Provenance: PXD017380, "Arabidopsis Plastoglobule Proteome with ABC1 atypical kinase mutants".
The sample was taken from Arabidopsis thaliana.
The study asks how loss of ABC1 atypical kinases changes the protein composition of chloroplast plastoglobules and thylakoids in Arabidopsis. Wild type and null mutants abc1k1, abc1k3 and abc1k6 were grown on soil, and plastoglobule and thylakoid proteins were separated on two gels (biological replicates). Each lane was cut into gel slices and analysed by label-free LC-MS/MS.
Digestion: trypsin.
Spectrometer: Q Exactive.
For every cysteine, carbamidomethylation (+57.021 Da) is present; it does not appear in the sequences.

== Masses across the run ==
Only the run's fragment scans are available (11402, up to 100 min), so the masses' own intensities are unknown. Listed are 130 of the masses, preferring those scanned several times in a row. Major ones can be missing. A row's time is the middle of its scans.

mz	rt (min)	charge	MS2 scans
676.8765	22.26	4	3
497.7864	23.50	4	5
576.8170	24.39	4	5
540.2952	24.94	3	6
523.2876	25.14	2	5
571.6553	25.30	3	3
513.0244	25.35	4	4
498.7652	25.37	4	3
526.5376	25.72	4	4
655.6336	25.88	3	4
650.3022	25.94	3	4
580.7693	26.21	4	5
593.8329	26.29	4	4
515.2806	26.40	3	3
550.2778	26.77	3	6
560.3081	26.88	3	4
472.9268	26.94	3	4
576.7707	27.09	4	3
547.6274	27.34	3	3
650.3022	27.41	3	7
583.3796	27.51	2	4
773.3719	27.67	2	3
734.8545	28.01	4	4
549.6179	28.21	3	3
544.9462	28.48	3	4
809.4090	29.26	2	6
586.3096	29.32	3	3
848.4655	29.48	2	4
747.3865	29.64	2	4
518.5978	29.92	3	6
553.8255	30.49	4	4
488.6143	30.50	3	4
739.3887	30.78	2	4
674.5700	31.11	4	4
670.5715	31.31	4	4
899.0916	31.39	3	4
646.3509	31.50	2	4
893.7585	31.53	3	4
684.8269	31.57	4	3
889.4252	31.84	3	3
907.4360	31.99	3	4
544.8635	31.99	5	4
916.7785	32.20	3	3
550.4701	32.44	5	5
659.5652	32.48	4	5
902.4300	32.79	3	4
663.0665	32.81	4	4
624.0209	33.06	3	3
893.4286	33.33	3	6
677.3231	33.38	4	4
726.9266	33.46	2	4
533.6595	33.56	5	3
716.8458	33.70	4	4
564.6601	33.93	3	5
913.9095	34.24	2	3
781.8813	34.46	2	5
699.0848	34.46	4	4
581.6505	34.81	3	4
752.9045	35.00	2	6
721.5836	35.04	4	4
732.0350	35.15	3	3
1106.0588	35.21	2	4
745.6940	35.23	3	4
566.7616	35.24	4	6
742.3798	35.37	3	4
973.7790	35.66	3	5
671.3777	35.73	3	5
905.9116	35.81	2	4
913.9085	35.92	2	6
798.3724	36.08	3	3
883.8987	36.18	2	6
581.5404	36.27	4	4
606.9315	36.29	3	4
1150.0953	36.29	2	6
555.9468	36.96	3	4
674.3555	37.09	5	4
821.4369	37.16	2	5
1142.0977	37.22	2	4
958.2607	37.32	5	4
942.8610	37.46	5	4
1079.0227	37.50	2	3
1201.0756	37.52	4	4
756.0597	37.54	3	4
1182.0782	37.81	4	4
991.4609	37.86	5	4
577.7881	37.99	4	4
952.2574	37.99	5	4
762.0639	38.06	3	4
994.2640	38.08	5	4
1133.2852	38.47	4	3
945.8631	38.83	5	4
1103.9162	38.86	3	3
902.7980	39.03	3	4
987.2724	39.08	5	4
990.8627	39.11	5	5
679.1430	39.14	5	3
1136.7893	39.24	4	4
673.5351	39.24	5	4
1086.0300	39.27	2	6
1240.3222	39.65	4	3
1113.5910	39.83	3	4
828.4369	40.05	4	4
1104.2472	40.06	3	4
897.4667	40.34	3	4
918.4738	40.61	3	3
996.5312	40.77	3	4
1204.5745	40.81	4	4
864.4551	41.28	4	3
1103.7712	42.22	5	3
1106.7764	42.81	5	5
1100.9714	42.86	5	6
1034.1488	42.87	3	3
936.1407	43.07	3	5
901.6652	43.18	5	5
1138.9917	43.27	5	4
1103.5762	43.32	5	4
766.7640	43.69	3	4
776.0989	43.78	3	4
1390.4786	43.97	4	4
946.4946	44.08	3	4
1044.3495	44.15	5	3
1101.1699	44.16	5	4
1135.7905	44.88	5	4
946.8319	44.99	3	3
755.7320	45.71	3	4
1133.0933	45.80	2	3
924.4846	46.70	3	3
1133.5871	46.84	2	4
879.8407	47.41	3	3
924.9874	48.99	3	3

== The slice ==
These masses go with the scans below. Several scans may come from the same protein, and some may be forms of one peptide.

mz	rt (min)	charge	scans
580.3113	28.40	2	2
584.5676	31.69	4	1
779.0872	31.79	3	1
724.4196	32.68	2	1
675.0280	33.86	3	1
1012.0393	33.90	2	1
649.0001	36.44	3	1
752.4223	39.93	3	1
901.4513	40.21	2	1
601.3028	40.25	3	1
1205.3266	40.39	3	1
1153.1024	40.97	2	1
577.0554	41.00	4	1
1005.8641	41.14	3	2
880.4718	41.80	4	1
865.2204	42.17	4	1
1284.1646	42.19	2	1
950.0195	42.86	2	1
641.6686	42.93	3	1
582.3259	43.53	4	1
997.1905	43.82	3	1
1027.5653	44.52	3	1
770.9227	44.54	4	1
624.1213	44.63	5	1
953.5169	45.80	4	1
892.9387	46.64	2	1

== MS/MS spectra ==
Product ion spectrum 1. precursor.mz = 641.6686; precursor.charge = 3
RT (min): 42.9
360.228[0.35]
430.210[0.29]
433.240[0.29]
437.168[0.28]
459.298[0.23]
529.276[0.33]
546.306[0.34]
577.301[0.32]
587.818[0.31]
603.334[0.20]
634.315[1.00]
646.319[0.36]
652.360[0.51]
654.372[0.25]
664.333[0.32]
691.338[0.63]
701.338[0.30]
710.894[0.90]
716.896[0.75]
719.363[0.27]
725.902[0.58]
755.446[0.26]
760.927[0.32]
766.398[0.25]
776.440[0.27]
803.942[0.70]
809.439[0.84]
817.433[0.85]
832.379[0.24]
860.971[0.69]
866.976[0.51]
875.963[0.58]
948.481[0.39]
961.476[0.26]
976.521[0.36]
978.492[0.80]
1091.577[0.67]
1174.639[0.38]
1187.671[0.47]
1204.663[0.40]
Candidate: unknown

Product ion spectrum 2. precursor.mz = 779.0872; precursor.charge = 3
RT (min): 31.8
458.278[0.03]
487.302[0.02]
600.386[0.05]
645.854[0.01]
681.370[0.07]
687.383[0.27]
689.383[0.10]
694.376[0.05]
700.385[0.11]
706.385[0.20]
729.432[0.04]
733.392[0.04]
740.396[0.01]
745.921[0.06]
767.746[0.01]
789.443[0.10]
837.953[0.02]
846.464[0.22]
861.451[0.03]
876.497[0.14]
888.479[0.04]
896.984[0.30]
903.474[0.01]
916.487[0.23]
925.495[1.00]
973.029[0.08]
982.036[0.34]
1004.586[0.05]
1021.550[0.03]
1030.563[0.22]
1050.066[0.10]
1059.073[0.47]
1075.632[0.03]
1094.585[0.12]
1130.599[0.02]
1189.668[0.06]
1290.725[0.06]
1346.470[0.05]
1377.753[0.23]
Candidate: FAGPLGTNSISTNAKFEIRSPK (0.99)
Fragment annotation: 487.302 -> y4 | 600.386 -> y5 | 729.432 -> y6 | 876.497 -> y7 | 1004.586 -> y8 | 1075.632 -> y9 | 1189.668 -> y10 | 1290.725 -> y11 | 645.854 -> y11^2 | 1377.753 -> y12 | 689.383 -> y12^2 | 745.921 -> y13^2 | 789.443 -> y14^2 | 846.464 -> y15^2 | 896.984 -> y16^2 | 925.495 -> y17^2 | 982.036 -> y18^2 | 1030.563 -> y19^2 | 687.383 -> y19^3 | 1059.073 -> y20^2 | 706.385 -> y20^3 | 1094.585 -> y21^2 | 837.953 -> y15-NH3^2 | 888.479 -> y16-NH3^2 | 916.487 -> y17-H2O^2 | 973.029 -> y18-H2O^2 | 1021.550 -> y19-H2O^2 | 1050.066 -> y20-H2O^2

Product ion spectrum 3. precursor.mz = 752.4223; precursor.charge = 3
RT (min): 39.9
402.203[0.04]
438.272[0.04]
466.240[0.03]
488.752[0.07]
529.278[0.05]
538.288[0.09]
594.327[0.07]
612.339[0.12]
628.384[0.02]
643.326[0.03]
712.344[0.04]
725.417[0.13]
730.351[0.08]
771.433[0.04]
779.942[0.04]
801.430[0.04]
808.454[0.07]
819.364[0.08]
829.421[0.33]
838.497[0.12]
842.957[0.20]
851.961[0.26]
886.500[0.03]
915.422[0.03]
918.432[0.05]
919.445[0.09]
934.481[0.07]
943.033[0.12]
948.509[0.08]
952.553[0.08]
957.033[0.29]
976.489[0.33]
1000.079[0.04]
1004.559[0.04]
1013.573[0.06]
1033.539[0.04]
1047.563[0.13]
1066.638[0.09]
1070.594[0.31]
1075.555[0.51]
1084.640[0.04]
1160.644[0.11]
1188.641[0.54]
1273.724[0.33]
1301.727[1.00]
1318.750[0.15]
Candidate: ISRGDGGSVFVLIKEGSPLLNP (0.99)
Fragment annotation: 529.278 -> b5 | 643.326 -> b7 | 730.351 -> b8 | 829.421 -> b9 | 976.489 -> b10 | 488.752 -> b10^2 | 1075.555 -> b11 | 538.288 -> b11^2 | 1188.641 -> b12 | 1301.727 -> b13 | 779.942 -> b15^2 | 808.454 -> b16^2 | 851.961 -> b17^2 | 957.033 -> b19^2 | 1013.573 -> b20^2 | 1070.594 -> b21^2 | 438.272 -> y4-H2O | 712.344 -> b8-H2O | 771.433 -> b15-NH3^2 | 842.957 -> b17-H2O^2 | 948.509 -> b19-NH3^2 | 1004.559 -> b20-H2O^2 | 801.430 -> a9 | 1047.563 -> a11 | 1160.644 -> a12 | 1273.724 -> a13 | 402.203 -> int KEGS

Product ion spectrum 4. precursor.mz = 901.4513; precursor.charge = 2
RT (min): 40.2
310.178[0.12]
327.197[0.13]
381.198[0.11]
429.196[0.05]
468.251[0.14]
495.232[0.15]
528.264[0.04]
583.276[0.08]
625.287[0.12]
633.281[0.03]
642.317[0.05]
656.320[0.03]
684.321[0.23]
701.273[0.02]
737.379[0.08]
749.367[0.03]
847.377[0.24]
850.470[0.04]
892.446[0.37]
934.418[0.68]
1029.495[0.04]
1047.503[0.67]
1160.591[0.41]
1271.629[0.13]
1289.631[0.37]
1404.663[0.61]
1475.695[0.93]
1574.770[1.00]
Candidate: QVVADELLSYTDSFSK (0.99)
Fragment annotation: 468.251 -> y4 | 583.276 -> y5 | 684.321 -> y6 | 847.377 -> y7 | 934.418 -> y8 | 1047.503 -> y9 | 1160.591 -> y10 | 1289.631 -> y11 | 1404.663 -> y12 | 1475.695 -> y13 | 1574.770 -> y14 | 327.197 -> b3 | 642.317 -> b6 | 1029.495 -> y9-H2O | 1271.629 -> y11-H2O | 310.178 -> b3-NH3 | 625.287 -> b6-NH3 | 737.379 -> b7-H2O | 850.470 -> b8-H2O | 892.446 -> p-H2O^2 | 429.196 -> int ADEL

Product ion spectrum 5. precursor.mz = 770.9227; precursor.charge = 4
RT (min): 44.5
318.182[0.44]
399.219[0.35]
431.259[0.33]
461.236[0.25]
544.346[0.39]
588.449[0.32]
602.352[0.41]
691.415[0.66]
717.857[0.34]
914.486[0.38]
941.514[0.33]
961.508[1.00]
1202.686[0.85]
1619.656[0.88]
Candidate: AEIGDLITQLESKNPTPAPTEALFLLNGK (0.60)
Fragment annotation: 318.182 -> y3 | 431.259 -> y4 | 544.346 -> y5 | 691.415 -> y6 | 1202.686 -> y11

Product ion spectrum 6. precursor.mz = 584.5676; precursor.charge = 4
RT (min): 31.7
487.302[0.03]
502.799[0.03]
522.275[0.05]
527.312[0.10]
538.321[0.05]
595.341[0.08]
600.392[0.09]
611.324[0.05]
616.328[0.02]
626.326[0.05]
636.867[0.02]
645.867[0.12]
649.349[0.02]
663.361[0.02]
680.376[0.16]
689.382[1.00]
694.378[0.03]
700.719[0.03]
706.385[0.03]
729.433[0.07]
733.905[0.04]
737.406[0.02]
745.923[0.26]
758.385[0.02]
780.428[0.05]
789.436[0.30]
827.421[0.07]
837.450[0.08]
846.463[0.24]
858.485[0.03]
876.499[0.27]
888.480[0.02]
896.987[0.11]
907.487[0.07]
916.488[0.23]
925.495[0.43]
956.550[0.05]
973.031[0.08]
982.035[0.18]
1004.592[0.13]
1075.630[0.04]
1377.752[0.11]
Same neutral mass as scan 2, in a different charge state and at about the same time. The peaks in common include scan 2's y12^2, y13^2, y14^2, y15^2, y16^2, y17^2, y18^2 and y20^3.
Candidate: FAGPLGTNSISTNAKFEIRSPK (0.99)
Fragment annotation: 487.302 -> y4 | 600.392 -> y5 | 729.433 -> y6 | 876.499 -> y7 | 1004.592 -> y8 | 502.799 -> y8^2 | 1075.630 -> y9 | 538.321 -> y9^2 | 595.341 -> y10^2 | 645.867 -> y11^2 | 1377.752 -> y12 | 689.382 -> y12^2 | 745.923 -> y13^2 | 789.436 -> y14^2 | 846.463 -> y15^2 | 896.987 -> y16^2 | 925.495 -> y17^2 | 982.035 -> y18^2 | 706.385 -> y20^3 | 758.385 -> b8 | 858.485 -> y7-H2O | 636.867 -> y11-H2O^2 | 680.376 -> y12-H2O^2 | 737.406 -> y13-NH3^2 | 780.428 -> y14-H2O^2 | 837.450 -> y15-H2O^2 | 888.480 -> y16-NH3^2 | 916.488 -> y17-H2O^2 | 973.031 -> y18-H2O^2 | 626.326 -> b7-H2O

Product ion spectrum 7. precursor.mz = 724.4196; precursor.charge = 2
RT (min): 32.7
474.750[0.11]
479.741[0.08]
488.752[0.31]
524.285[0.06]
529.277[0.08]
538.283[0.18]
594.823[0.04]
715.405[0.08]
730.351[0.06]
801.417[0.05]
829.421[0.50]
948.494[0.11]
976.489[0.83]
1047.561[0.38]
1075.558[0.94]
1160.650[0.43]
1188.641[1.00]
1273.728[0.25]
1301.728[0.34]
Compared with scan 3, this peptide measures about 807.42 Da lighter. The peaks in common include scan 3's b8, b9, b10, b10^2, b11, b11^2, b12 and b13.
Candidate: ISRGDGGSVFVLIK (0.99)
Fragment annotation: 529.277 -> b5 | 730.351 -> b8 | 829.421 -> b9 | 976.489 -> b10 | 488.752 -> b10^2 | 1075.558 -> b11 | 538.283 -> b11^2 | 1188.641 -> b12 | 594.823 -> b12^2 | 1301.728 -> b13 | 479.741 -> b10-H2O^2 | 948.494 -> a10 | 1047.561 -> a11 | 1160.650 -> a12 | 1273.728 -> a13

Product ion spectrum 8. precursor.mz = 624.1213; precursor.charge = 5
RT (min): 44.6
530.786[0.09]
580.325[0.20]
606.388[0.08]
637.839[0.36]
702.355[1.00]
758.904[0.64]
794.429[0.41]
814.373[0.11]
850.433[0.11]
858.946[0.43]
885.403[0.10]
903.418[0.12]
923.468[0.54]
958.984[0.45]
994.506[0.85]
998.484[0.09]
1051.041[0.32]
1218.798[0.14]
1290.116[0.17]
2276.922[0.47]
Candidate: ATDTGEIGSALLAAEEAIEDVEETERLKR (0.90)
Fragment annotation: 530.786 -> y8^2 | 580.325 -> y9^2 | 637.839 -> y10^2 | 702.355 -> y11^2 | 758.904 -> y12^2 | 794.429 -> y13^2 | 858.946 -> y14^2 | 923.468 -> y15^2 | 958.984 -> y16^2 | 994.506 -> y17^2 | 1051.041 -> y18^2 | 903.418 -> b10 | 850.433 -> y14-NH3^2 | 814.373 -> b9-H2O | 885.403 -> b10-H2O | 998.484 -> b11-H2O

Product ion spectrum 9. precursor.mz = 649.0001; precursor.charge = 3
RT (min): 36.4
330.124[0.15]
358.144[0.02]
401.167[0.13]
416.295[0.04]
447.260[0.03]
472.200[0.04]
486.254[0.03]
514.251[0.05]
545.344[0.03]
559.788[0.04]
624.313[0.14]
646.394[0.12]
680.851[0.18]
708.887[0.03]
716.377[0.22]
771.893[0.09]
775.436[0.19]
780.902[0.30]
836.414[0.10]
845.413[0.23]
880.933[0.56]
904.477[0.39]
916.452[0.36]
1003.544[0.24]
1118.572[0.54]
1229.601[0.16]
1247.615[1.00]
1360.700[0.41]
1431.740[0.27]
Candidate: LAAEEAIEDVEETERLK (0.99)
Fragment annotation: 416.295 -> y3 | 545.344 -> y4 | 646.394 -> y5 | 775.436 -> y6 | 904.477 -> y7 | 1003.544 -> y8 | 1118.572 -> y9 | 559.788 -> y9^2 | 1247.615 -> y10 | 624.313 -> y10^2 | 1360.700 -> y11 | 680.851 -> y11^2 | 1431.740 -> y12 | 716.377 -> y12^2 | 780.902 -> y13^2 | 845.413 -> y14^2 | 880.933 -> y15^2 | 916.452 -> y16^2 | 514.251 -> b5 | 1229.601 -> y10-H2O | 771.893 -> y13-H2O^2 | 836.414 -> y14-H2O^2 | 486.254 -> a5 | 401.167 -> int AAEE

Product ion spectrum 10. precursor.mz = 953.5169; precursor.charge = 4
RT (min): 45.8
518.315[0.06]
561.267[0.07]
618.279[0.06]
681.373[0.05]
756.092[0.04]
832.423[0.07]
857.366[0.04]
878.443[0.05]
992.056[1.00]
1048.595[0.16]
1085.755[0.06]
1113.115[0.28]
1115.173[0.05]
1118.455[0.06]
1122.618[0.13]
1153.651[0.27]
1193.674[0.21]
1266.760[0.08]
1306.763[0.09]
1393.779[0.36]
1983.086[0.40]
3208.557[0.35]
Candidate: FEQGVIGTPQLTDSIEIPEYVEVLGQKIDLNPIR (0.60)
Fragment annotation: 1266.760 -> y11 | 1983.086 -> y17 | 992.056 -> y17^2 | 1048.595 -> y18^2 | 1113.115 -> y19^2 | 561.267 -> b5 | 832.423 -> b8 | 618.279 -> int PEYVE

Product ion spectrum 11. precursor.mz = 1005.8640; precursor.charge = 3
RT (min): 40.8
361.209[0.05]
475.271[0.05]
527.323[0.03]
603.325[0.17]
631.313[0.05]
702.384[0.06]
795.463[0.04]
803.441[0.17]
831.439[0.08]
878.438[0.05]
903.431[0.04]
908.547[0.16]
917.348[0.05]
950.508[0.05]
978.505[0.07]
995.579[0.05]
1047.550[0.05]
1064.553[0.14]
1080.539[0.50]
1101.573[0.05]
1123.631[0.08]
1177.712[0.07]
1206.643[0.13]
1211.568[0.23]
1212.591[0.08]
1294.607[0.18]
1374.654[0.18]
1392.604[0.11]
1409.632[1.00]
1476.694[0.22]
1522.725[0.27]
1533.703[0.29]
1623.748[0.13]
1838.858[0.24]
Candidate: GIVPLIKVDEISQTIDS(fo)DNFTVQNSVR (0.40)
Fragment annotation: 475.271 -> y4 | 603.325 -> y5 | 702.384 -> y6 | 803.441 -> y7 | 950.508 -> y8 | 1064.553 -> y9 | 1294.607 -> y11 | 1409.632 -> y12 | 1522.725 -> y13 | 1623.748 -> y14 | 1838.858 -> y16 | 1177.712 -> b11 | 1392.604 -> y12-NH3 | 795.463 -> b15-NH3^2

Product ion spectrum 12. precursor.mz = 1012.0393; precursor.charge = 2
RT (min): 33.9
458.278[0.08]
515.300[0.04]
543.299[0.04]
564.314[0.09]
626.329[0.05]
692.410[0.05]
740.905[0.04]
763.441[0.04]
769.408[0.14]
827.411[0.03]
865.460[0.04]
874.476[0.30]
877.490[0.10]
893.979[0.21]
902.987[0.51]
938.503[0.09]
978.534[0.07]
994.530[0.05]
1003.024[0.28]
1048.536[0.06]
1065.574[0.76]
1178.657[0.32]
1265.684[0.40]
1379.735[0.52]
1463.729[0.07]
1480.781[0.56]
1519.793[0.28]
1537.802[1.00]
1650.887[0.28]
Compared with scan 2, this peptide measures about 312.18 Da lighter. Moved by the same mass: scan 2's y7 to 564.314 (y4 here), y8 to 692.410 (y5 here), y9 to 763.441 (y6 here), y10 to 877.490 (y7 here), y11 to 978.534 (y8 here).
Candidate: FAGPLGTNSISTNAKFEIR (0.99)
Fragment annotation: 564.314 -> y4 | 692.410 -> y5 | 763.441 -> y6 | 877.490 -> y7 | 978.534 -> y8 | 1065.574 -> y9 | 1178.657 -> y10 | 1265.684 -> y11 | 1379.735 -> y12 | 1480.781 -> y13 | 740.905 -> y13^2 | 1537.802 -> y14 | 769.408 -> y14^2 | 1650.887 -> y15 | 874.476 -> y16^2 | 902.987 -> y17^2 | 938.503 -> y18^2 | 543.299 -> b6 | 1048.536 -> y9-NH3 | 1519.793 -> y14-H2O | 865.460 -> y16-H2O^2 | 893.979 -> y17-H2O^2 | 626.329 -> b7-H2O | 827.411 -> b9-H2O | 515.300 -> a6 | 1003.024 -> p-H2O^2

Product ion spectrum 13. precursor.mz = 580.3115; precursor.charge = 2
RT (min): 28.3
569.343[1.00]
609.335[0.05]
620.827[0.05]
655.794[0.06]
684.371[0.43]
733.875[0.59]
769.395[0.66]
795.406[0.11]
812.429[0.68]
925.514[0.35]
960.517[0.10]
Candidate: AYIQDPVTPR (0.90)
Fragment annotation: 569.343 -> y5 | 684.371 -> y6 | 812.429 -> y7 | 925.514 -> y8 | 795.406 -> y7-NH3 | 769.395 -> b7-H2O

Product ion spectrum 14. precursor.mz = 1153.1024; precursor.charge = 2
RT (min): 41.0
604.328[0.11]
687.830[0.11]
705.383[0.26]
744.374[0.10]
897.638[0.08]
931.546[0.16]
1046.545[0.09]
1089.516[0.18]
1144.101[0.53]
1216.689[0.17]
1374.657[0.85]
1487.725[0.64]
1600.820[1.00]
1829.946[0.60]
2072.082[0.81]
Candidate: GLSASSETRAEIGDLITQLESK (0.90)
Fragment annotation: 604.328 -> y5 | 705.383 -> y6 | 931.546 -> y8 | 1216.689 -> y11 | 1089.516 -> b11 | 1374.657 -> b14 | 687.830 -> b14^2 | 1487.725 -> b15 | 744.374 -> b15^2 | 1600.820 -> b16 | 1829.946 -> b18 | 2072.082 -> b20 | 1144.101 -> p-H2O^2

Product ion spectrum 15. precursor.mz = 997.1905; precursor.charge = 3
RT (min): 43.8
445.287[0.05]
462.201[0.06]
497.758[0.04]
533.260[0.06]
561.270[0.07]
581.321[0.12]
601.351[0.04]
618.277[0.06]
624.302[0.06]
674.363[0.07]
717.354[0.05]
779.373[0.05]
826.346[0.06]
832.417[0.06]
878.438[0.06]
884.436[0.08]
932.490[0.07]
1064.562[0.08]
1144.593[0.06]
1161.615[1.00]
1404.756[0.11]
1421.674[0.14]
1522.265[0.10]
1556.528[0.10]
Candidate: FEQGVIGTPQLTDSIEIPEYVEVLGQK (0.60)
Fragment annotation: 445.287 -> y4 | 1064.562 -> y9 | 1161.615 -> y10 | 581.321 -> y10^2 | 462.201 -> b4 | 561.270 -> b5 | 674.363 -> b6 | 832.417 -> b8 | 1144.593 -> y10-NH3 | 618.277 -> int PEYVE | 717.354 -> int PEYVEV

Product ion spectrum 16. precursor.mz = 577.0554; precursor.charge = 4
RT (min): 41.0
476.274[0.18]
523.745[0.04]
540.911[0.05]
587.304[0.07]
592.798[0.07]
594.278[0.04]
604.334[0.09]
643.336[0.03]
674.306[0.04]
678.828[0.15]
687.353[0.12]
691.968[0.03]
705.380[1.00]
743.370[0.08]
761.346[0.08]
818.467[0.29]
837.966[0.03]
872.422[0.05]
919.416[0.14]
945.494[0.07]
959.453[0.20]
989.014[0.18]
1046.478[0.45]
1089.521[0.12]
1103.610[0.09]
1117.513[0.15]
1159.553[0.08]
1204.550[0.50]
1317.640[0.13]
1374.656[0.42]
The same neutral mass as scan 14, in a different charge state and at about the same time. Recurring here: that scan's b11, b14, y5 and y6.
Candidate: GLSASSETRAEIGDLITQLESK (0.90)
Fragment annotation: 476.274 -> y4 | 604.334 -> y5 | 705.380 -> y6 | 818.467 -> y7 | 945.494 -> y17^2 | 989.014 -> y18^2 | 1089.521 -> b11 | 1374.656 -> b14 | 587.304 -> y5-NH3 | 872.422 -> b9-NH3 | 592.798 -> b12-H2O^2 | 678.828 -> b14-H2O^2

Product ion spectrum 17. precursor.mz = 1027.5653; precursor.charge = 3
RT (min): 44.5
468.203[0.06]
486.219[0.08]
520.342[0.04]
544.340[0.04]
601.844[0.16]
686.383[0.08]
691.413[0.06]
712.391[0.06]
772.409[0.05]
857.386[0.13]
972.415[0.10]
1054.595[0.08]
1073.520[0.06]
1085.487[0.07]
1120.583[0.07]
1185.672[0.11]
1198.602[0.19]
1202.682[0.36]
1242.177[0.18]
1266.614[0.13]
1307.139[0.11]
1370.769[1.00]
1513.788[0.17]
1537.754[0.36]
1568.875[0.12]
Candidate: AEIGDLITQLESKNPTPAPTEALFLLNGK (0.90)
Fragment annotation: 544.340 -> y5 | 691.413 -> y6 | 1202.682 -> y11 | 601.844 -> y11^2 | 1370.769 -> y13 | 1568.875 -> y15 | 486.219 -> b5 | 712.391 -> b7 | 1054.595 -> b10 | 468.203 -> b5-H2O

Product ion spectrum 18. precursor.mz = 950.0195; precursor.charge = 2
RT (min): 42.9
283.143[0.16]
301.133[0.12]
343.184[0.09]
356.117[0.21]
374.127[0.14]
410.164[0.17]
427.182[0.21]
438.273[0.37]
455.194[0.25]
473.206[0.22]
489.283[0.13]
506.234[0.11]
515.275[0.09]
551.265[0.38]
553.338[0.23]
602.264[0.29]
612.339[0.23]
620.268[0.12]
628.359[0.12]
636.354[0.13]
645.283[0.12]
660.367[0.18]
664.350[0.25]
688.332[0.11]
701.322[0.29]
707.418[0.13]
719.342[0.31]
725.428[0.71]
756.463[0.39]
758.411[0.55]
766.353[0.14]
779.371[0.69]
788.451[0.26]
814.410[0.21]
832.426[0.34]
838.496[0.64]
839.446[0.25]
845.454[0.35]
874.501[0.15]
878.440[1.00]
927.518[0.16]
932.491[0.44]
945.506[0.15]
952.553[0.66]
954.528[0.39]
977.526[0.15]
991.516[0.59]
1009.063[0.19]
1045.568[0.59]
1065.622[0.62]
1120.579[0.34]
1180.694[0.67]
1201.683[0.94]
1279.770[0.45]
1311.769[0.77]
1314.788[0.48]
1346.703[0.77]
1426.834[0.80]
Relative to scan 3, this peptide measures about 356.22 Da lighter. Shifted by that mass: that scan's b8 to 374.127 (b5 here), b9 to 473.206 (b6 here), b10 to 620.268 (b7 here), b11 to 719.342 (b8 here), b12 to 832.426 (b9 here).
Candidate: GDGGSVFVLIKEGSPLLNP (0.90)
Fragment annotation: 553.338 -> y5 | 954.528 -> y9 | 1180.694 -> y11 | 1279.770 -> y12 | 1426.834 -> y13 | 374.127 -> b5 | 473.206 -> b6 | 620.268 -> b7 | 719.342 -> b8 | 832.426 -> b9 | 945.506 -> b10 | 1346.703 -> b14 | 438.273 -> y4-H2O | 356.117 -> b5-H2O | 455.194 -> b6-H2O | 602.264 -> b7-H2O | 701.322 -> b8-H2O | 814.410 -> b9-H2O

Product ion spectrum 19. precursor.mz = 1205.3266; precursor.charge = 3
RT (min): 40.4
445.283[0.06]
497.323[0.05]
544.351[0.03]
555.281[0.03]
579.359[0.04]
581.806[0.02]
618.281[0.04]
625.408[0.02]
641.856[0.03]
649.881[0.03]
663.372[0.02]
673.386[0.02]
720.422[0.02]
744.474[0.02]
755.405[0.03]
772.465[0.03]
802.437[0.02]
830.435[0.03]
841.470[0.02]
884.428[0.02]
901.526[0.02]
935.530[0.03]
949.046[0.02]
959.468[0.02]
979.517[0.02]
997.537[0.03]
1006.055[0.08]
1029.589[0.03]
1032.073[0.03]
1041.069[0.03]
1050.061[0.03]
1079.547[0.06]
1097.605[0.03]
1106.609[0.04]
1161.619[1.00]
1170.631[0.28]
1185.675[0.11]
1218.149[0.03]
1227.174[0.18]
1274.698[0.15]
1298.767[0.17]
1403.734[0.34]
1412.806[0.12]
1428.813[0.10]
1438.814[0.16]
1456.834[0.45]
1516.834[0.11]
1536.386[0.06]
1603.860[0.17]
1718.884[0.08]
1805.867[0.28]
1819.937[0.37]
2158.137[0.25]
Candidate: RVQIKFEQGVIGTPQLTDSIEIPEYVEVLGQK (0.99)
Fragment annotation: 445.283 -> y4 | 544.351 -> y5 | 673.386 -> y6 | 772.465 -> y7 | 935.530 -> y8 | 1161.619 -> y10 | 1274.698 -> y11 | 1403.734 -> y12 | 1516.834 -> y13 | 1603.860 -> y14 | 802.437 -> y14^2 | 1718.884 -> y15 | 1819.937 -> y16 | 2158.137 -> y19 | 497.323 -> b4 | 625.408 -> b5 | 901.526 -> b7 | 1029.589 -> b8 | 1185.675 -> b10 | 1298.767 -> b11 | 649.881 -> b11^2 | 1456.834 -> b13 | 841.470 -> b15^2 | 1006.055 -> b18^2 | 1170.631 -> b21^2 | 1227.174 -> b22^2 | 1438.814 -> b13-H2O | 997.537 -> b18-NH3^2 | 1041.069 -> b19-NH3^2 | 1097.605 -> b20-NH3^2 | 1218.149 -> b22-H2O^2 | 555.281 -> int PQLTD | 618.281 -> int PEYVE

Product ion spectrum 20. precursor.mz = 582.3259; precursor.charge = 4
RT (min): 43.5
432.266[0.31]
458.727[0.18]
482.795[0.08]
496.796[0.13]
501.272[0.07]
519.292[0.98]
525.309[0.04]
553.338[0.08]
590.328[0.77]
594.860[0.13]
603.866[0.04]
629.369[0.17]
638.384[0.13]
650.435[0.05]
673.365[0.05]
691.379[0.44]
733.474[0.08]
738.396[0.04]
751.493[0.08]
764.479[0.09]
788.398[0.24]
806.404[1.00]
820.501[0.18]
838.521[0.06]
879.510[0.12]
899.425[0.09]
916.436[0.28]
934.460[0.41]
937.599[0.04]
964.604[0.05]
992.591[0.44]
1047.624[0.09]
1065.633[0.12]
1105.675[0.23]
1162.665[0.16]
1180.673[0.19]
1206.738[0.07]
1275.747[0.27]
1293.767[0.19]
Candidate: IDLNPIRGLLTSVQDTASSVAR (0.99)
Fragment annotation: 519.292 -> y5 | 590.328 -> y6 | 691.379 -> y7 | 806.404 -> y8 | 934.460 -> y9 | 738.396 -> y21^3 | 879.510 -> b8 | 992.591 -> b9 | 496.796 -> b9^2 | 1105.675 -> b10 | 553.338 -> b10^2 | 1206.738 -> b11 | 603.866 -> b11^2 | 1293.767 -> b12 | 501.272 -> y5-H2O | 673.365 -> y7-H2O | 788.398 -> y8-H2O | 916.436 -> y9-H2O | 458.727 -> y9-H2O^2 | 594.860 -> b11-H2O^2 | 1275.747 -> b12-H2O | 638.384 -> b12-H2O^2 | 964.604 -> a9 | 650.435 -> int PIRGLL

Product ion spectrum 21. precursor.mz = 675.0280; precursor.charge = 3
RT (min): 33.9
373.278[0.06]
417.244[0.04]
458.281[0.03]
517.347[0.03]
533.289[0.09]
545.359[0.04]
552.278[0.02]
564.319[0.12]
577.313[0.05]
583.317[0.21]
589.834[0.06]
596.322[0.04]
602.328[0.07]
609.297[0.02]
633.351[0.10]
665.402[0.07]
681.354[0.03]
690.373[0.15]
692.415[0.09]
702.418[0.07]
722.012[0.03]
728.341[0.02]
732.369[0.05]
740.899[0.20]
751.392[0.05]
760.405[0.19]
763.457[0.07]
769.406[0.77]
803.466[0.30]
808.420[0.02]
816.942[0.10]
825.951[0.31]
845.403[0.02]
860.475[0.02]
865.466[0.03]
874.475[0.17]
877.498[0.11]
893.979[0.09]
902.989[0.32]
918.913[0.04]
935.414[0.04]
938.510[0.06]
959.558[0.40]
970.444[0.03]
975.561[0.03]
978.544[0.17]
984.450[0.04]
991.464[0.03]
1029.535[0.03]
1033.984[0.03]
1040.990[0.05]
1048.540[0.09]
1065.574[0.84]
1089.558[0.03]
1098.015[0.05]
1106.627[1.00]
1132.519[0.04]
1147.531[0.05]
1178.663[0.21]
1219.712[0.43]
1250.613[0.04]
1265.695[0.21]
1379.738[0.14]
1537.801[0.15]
Same neutral mass as scan 12, in a different charge state and at about the same time. Recurring here: that scan's y11, y12, y13^2, y14, y14^2, y16^2, y17^2 and y18^2.
Candidate: FAGPLGTNSISTNAKFEIR (0.99)
Fragment annotation: 417.244 -> y3 | 564.319 -> y4 | 692.415 -> y5 | 763.457 -> y6 | 877.498 -> y7 | 978.544 -> y8 | 1065.574 -> y9 | 533.289 -> y9^2 | 1178.663 -> y10 | 589.834 -> y10^2 | 1265.695 -> y11 | 633.351 -> y11^2 | 1379.738 -> y12 | 690.373 -> y12^2 | 740.899 -> y13^2 | 1537.801 -> y14 | 769.406 -> y14^2 | 825.951 -> y15^2 | 874.475 -> y16^2 | 583.317 -> y16^3 | 902.989 -> y17^2 | 602.328 -> y17^3 | 938.510 -> y18^2 | 860.475 -> y7-NH3 | 1048.540 -> y9-NH3 | 760.405 -> y14-H2O^2 | 816.942 -> y15-H2O^2 | 865.466 -> y16-H2O^2 | 893.979 -> y17-H2O^2

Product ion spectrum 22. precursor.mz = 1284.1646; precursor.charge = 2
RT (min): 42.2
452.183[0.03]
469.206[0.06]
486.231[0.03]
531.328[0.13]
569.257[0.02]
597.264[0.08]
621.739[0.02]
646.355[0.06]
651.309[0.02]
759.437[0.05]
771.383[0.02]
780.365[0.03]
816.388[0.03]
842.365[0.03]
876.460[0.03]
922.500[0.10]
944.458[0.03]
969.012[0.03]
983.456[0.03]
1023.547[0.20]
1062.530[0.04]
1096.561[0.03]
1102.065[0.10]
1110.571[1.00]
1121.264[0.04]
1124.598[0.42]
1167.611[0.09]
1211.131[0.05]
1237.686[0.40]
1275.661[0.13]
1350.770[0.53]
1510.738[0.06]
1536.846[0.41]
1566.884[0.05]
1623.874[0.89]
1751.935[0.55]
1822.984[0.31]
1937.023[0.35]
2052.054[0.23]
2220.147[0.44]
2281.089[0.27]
Candidate: FSLPADNAQSWLLTTYLDKDIR (0.99)
Fragment annotation: 531.328 -> y4 | 646.355 -> y5 | 759.437 -> y6 | 922.500 -> y7 | 1023.547 -> y8 | 1124.598 -> y9 | 1237.686 -> y10 | 1350.770 -> y11 | 1536.846 -> y12 | 1623.874 -> y13 | 1751.935 -> y14 | 876.460 -> y14^2 | 1822.984 -> y15 | 1937.023 -> y16 | 969.012 -> y16^2 | 2052.054 -> y17 | 2220.147 -> y19 | 1110.571 -> y19^2 | 816.388 -> b8 | 944.458 -> b9 | 1102.065 -> y19-NH3^2 | 1275.661 -> p-NH3^2 | 469.206 -> int PADNA | 597.264 -> int PADNAQ

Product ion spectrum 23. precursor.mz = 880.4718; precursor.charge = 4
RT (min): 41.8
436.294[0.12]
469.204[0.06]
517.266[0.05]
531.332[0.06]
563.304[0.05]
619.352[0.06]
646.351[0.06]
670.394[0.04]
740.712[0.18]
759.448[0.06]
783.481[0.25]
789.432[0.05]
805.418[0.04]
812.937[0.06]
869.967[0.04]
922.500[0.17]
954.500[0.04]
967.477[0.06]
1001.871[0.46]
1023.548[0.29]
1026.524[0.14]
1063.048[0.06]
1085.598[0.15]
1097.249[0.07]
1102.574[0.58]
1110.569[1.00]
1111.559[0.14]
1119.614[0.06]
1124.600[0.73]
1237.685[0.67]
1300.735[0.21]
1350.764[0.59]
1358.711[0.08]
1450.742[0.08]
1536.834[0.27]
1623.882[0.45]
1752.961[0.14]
Relative to scan 22, the neutral mass is about 951.54 Da heavier. The peaks in common include scan 22's y7, y8, y9, y10, y11, y12, y13 and y19^2.
Candidate: TISSQPPLKFSLPADNAQSWLLTTYLDKDIR (0.90)
Fragment annotation: 531.332 -> y4 | 646.351 -> y5 | 759.448 -> y6 | 922.500 -> y7 | 1023.548 -> y8 | 1124.600 -> y9 | 1237.685 -> y10 | 619.352 -> y10^2 | 1350.764 -> y11 | 1536.834 -> y12 | 1623.882 -> y13 | 1026.524 -> y17^2 | 1110.569 -> y19^2 | 740.712 -> y19^3 | 517.266 -> b5 | 436.294 -> int PPLK | 469.204 -> int PADNA | 670.394 -> int PPLKFS

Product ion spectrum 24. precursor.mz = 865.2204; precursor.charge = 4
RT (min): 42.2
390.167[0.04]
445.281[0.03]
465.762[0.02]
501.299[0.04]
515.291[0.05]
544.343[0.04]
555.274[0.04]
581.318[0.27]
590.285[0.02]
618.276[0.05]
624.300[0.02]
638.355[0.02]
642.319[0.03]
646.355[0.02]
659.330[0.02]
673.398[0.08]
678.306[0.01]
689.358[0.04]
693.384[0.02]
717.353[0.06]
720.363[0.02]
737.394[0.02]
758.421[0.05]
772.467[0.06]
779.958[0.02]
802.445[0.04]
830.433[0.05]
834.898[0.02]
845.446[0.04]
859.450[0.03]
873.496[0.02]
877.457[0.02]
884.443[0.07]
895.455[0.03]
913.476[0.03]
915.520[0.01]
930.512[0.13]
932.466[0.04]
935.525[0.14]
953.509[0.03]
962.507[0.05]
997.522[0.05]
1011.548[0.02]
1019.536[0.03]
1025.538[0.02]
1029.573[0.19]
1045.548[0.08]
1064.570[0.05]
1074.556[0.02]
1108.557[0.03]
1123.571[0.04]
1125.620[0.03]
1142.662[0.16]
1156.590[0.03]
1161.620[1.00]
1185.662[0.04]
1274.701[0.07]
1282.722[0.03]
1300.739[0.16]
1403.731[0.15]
Compared with scan 19, this peptide measures about 156.11 Da lighter. Shared peaks include that scan's y5, y6, y7, y8, y10, y11, y12 and y14^2. Shifted by that mass: that scan's b8 to 873.496 (b7 here), b10 to 1029.573 (b9 here), b11 to 1142.662 (b10 here), b13 to 1300.739 (b12 here).
Candidate: VQIKFEQGVIGTPQLTDSIEIPEYVEVLGQK (0.99)
Fragment annotation: 445.281 -> y4 | 544.343 -> y5 | 673.398 -> y6 | 772.467 -> y7 | 935.525 -> y8 | 1064.570 -> y9 | 1161.620 -> y10 | 581.318 -> y10^2 | 1274.701 -> y11 | 1403.731 -> y12 | 802.445 -> y14^2 | 873.496 -> b7 | 930.512 -> b8 | 465.762 -> b8^2 | 1029.573 -> b9 | 515.291 -> b9^2 | 1142.662 -> b10 | 1300.739 -> b12 | 693.384 -> y12-H2O^2 | 913.476 -> b8-NH3 | 1011.548 -> b9-H2O | 1125.620 -> b10-NH3 | 1282.722 -> b12-H2O | 962.507 -> b18-H2O^2 | 1019.536 -> b19-NH3^2 | 390.167 -> int PEY | 642.319 -> int PQLTDS | 717.353 -> int PEYVEV

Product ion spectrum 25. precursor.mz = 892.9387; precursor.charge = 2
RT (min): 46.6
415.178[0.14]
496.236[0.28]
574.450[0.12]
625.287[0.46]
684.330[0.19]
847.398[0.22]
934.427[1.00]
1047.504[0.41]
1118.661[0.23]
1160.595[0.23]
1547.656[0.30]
Compared with scan 4, this peptide measures about 17.03 Da lighter. Shared peaks include scan 4's y6, y8, y9 and y10. Moved by the same mass: that scan's b6 to 625.287.
Candidate: (pyro)-QVVADELLSYTDSFSK (0.90)
Fragment annotation: 684.330 -> y6 | 847.398 -> y7 | 934.427 -> y8 | 1047.504 -> y9 | 1160.595 -> y10 | 496.236 -> b5 | 625.287 -> b6

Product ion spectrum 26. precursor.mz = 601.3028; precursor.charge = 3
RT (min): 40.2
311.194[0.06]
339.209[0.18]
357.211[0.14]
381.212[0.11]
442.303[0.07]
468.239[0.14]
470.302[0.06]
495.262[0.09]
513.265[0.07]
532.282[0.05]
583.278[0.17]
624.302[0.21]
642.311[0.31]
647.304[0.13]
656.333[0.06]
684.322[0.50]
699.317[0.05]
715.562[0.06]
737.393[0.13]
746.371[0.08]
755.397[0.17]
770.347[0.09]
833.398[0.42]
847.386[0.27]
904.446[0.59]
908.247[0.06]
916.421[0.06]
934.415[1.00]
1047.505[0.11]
Same neutral mass as scan 4, at another charge and at about the same time. Recurring here: that scan's b6, y4, y5, y6, y7, y8 and y9.
Candidate: QVVADELLSYTDSFSK (0.99)
Fragment annotation: 381.212 -> y3 | 468.239 -> y4 | 583.278 -> y5 | 684.322 -> y6 | 847.386 -> y7 | 934.415 -> y8 | 1047.505 -> y9 | 513.265 -> b5 | 642.311 -> b6 | 755.397 -> b7 | 916.421 -> y8-H2O | 495.262 -> b5-H2O | 624.302 -> b6-H2O | 737.393 -> b7-H2O

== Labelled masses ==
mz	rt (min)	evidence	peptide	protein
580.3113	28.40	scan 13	AYIQDPVTPR	NAD(P)-binding Rossmann-fold superfamily protein (F4JRN8)
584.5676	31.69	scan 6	FAGPLGTNSISTNAKFEIRSPK	PAP2
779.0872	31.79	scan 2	FAGPLGTNSISTNAKFEIRSPK	PAP2
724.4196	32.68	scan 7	ISRGDGGSVFVLIK	PAP2
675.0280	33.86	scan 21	FAGPLGTNSISTNAKFEIR	PAP2
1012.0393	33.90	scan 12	FAGPLGTNSISTNAKFEIR	PAP2
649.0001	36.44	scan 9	LAAEEAIEDVEETERLK	PAP2
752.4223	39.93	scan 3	ISRGDGGSVFVLIKEGSPLLNP	PAP2
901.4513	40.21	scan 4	QVVADELLSYTDSFSK	GSTL2
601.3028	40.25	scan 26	QVVADELLSYTDSFSK	GSTL2
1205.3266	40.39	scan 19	RVQIKFEQGVIGTPQLTDSIEIPEYVEVLGQK	PAP2
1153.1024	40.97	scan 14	GLSASSETRAEIGDLITQLESK	PAP2
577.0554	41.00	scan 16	GLSASSETRAEIGDLITQLESK	PAP2
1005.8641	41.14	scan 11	GIVPLIKVDEISQTIDS(fo)DNFTVQNSVR (only a guess)	PAP2, if the peptide is right
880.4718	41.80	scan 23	TISSQPPLKFSLPADNAQSWLLTTYLDKDIR	PAP2
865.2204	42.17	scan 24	VQIKFEQGVIGTPQLTDSIEIPEYVEVLGQK	PAP2
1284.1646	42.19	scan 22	FSLPADNAQSWLLTTYLDKDIR	PAP2
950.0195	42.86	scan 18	GDGGSVFVLIKEGSPLLNP	PAP2
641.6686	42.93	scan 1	unlabelled	-
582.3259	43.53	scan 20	IDLNPIRGLLTSVQDTASSVAR	PAP2
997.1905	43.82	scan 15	FEQGVIGTPQLTDSIEIPEYVEVLGQK (uncertain)	PAP2, if the peptide is right
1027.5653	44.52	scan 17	AEIGDLITQLESKNPTPAPTEALFLLNGK	PAP2
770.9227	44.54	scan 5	AEIGDLITQLESKNPTPAPTEALFLLNGK (uncertain)	PAP2, if the peptide is right
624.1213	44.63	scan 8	ATDTGEIGSALLAAEEAIEDVEETERLKR	PAP2
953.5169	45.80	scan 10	FEQGVIGTPQLTDSIEIPEYVEVLGQKIDLNPIR (uncertain)	PAP2, if the peptide is right
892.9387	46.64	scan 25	(pyro)-QVVADELLSYTDSFSK	GSTL2

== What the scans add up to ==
- Scans 2, 3, 6, 7, 8, 9, 12, 14, 16, 17, 18, 19, 20, 21, 22, 23 and 24: 14 peptides of Probable plastid-lipid-associated protein 2, chloroplastic (PAP2, O49629). These scans cover residues 60-88, 100-137 and 182-310 of its 310 residues. Scans 5, 10, 11 and 15 may belong here too.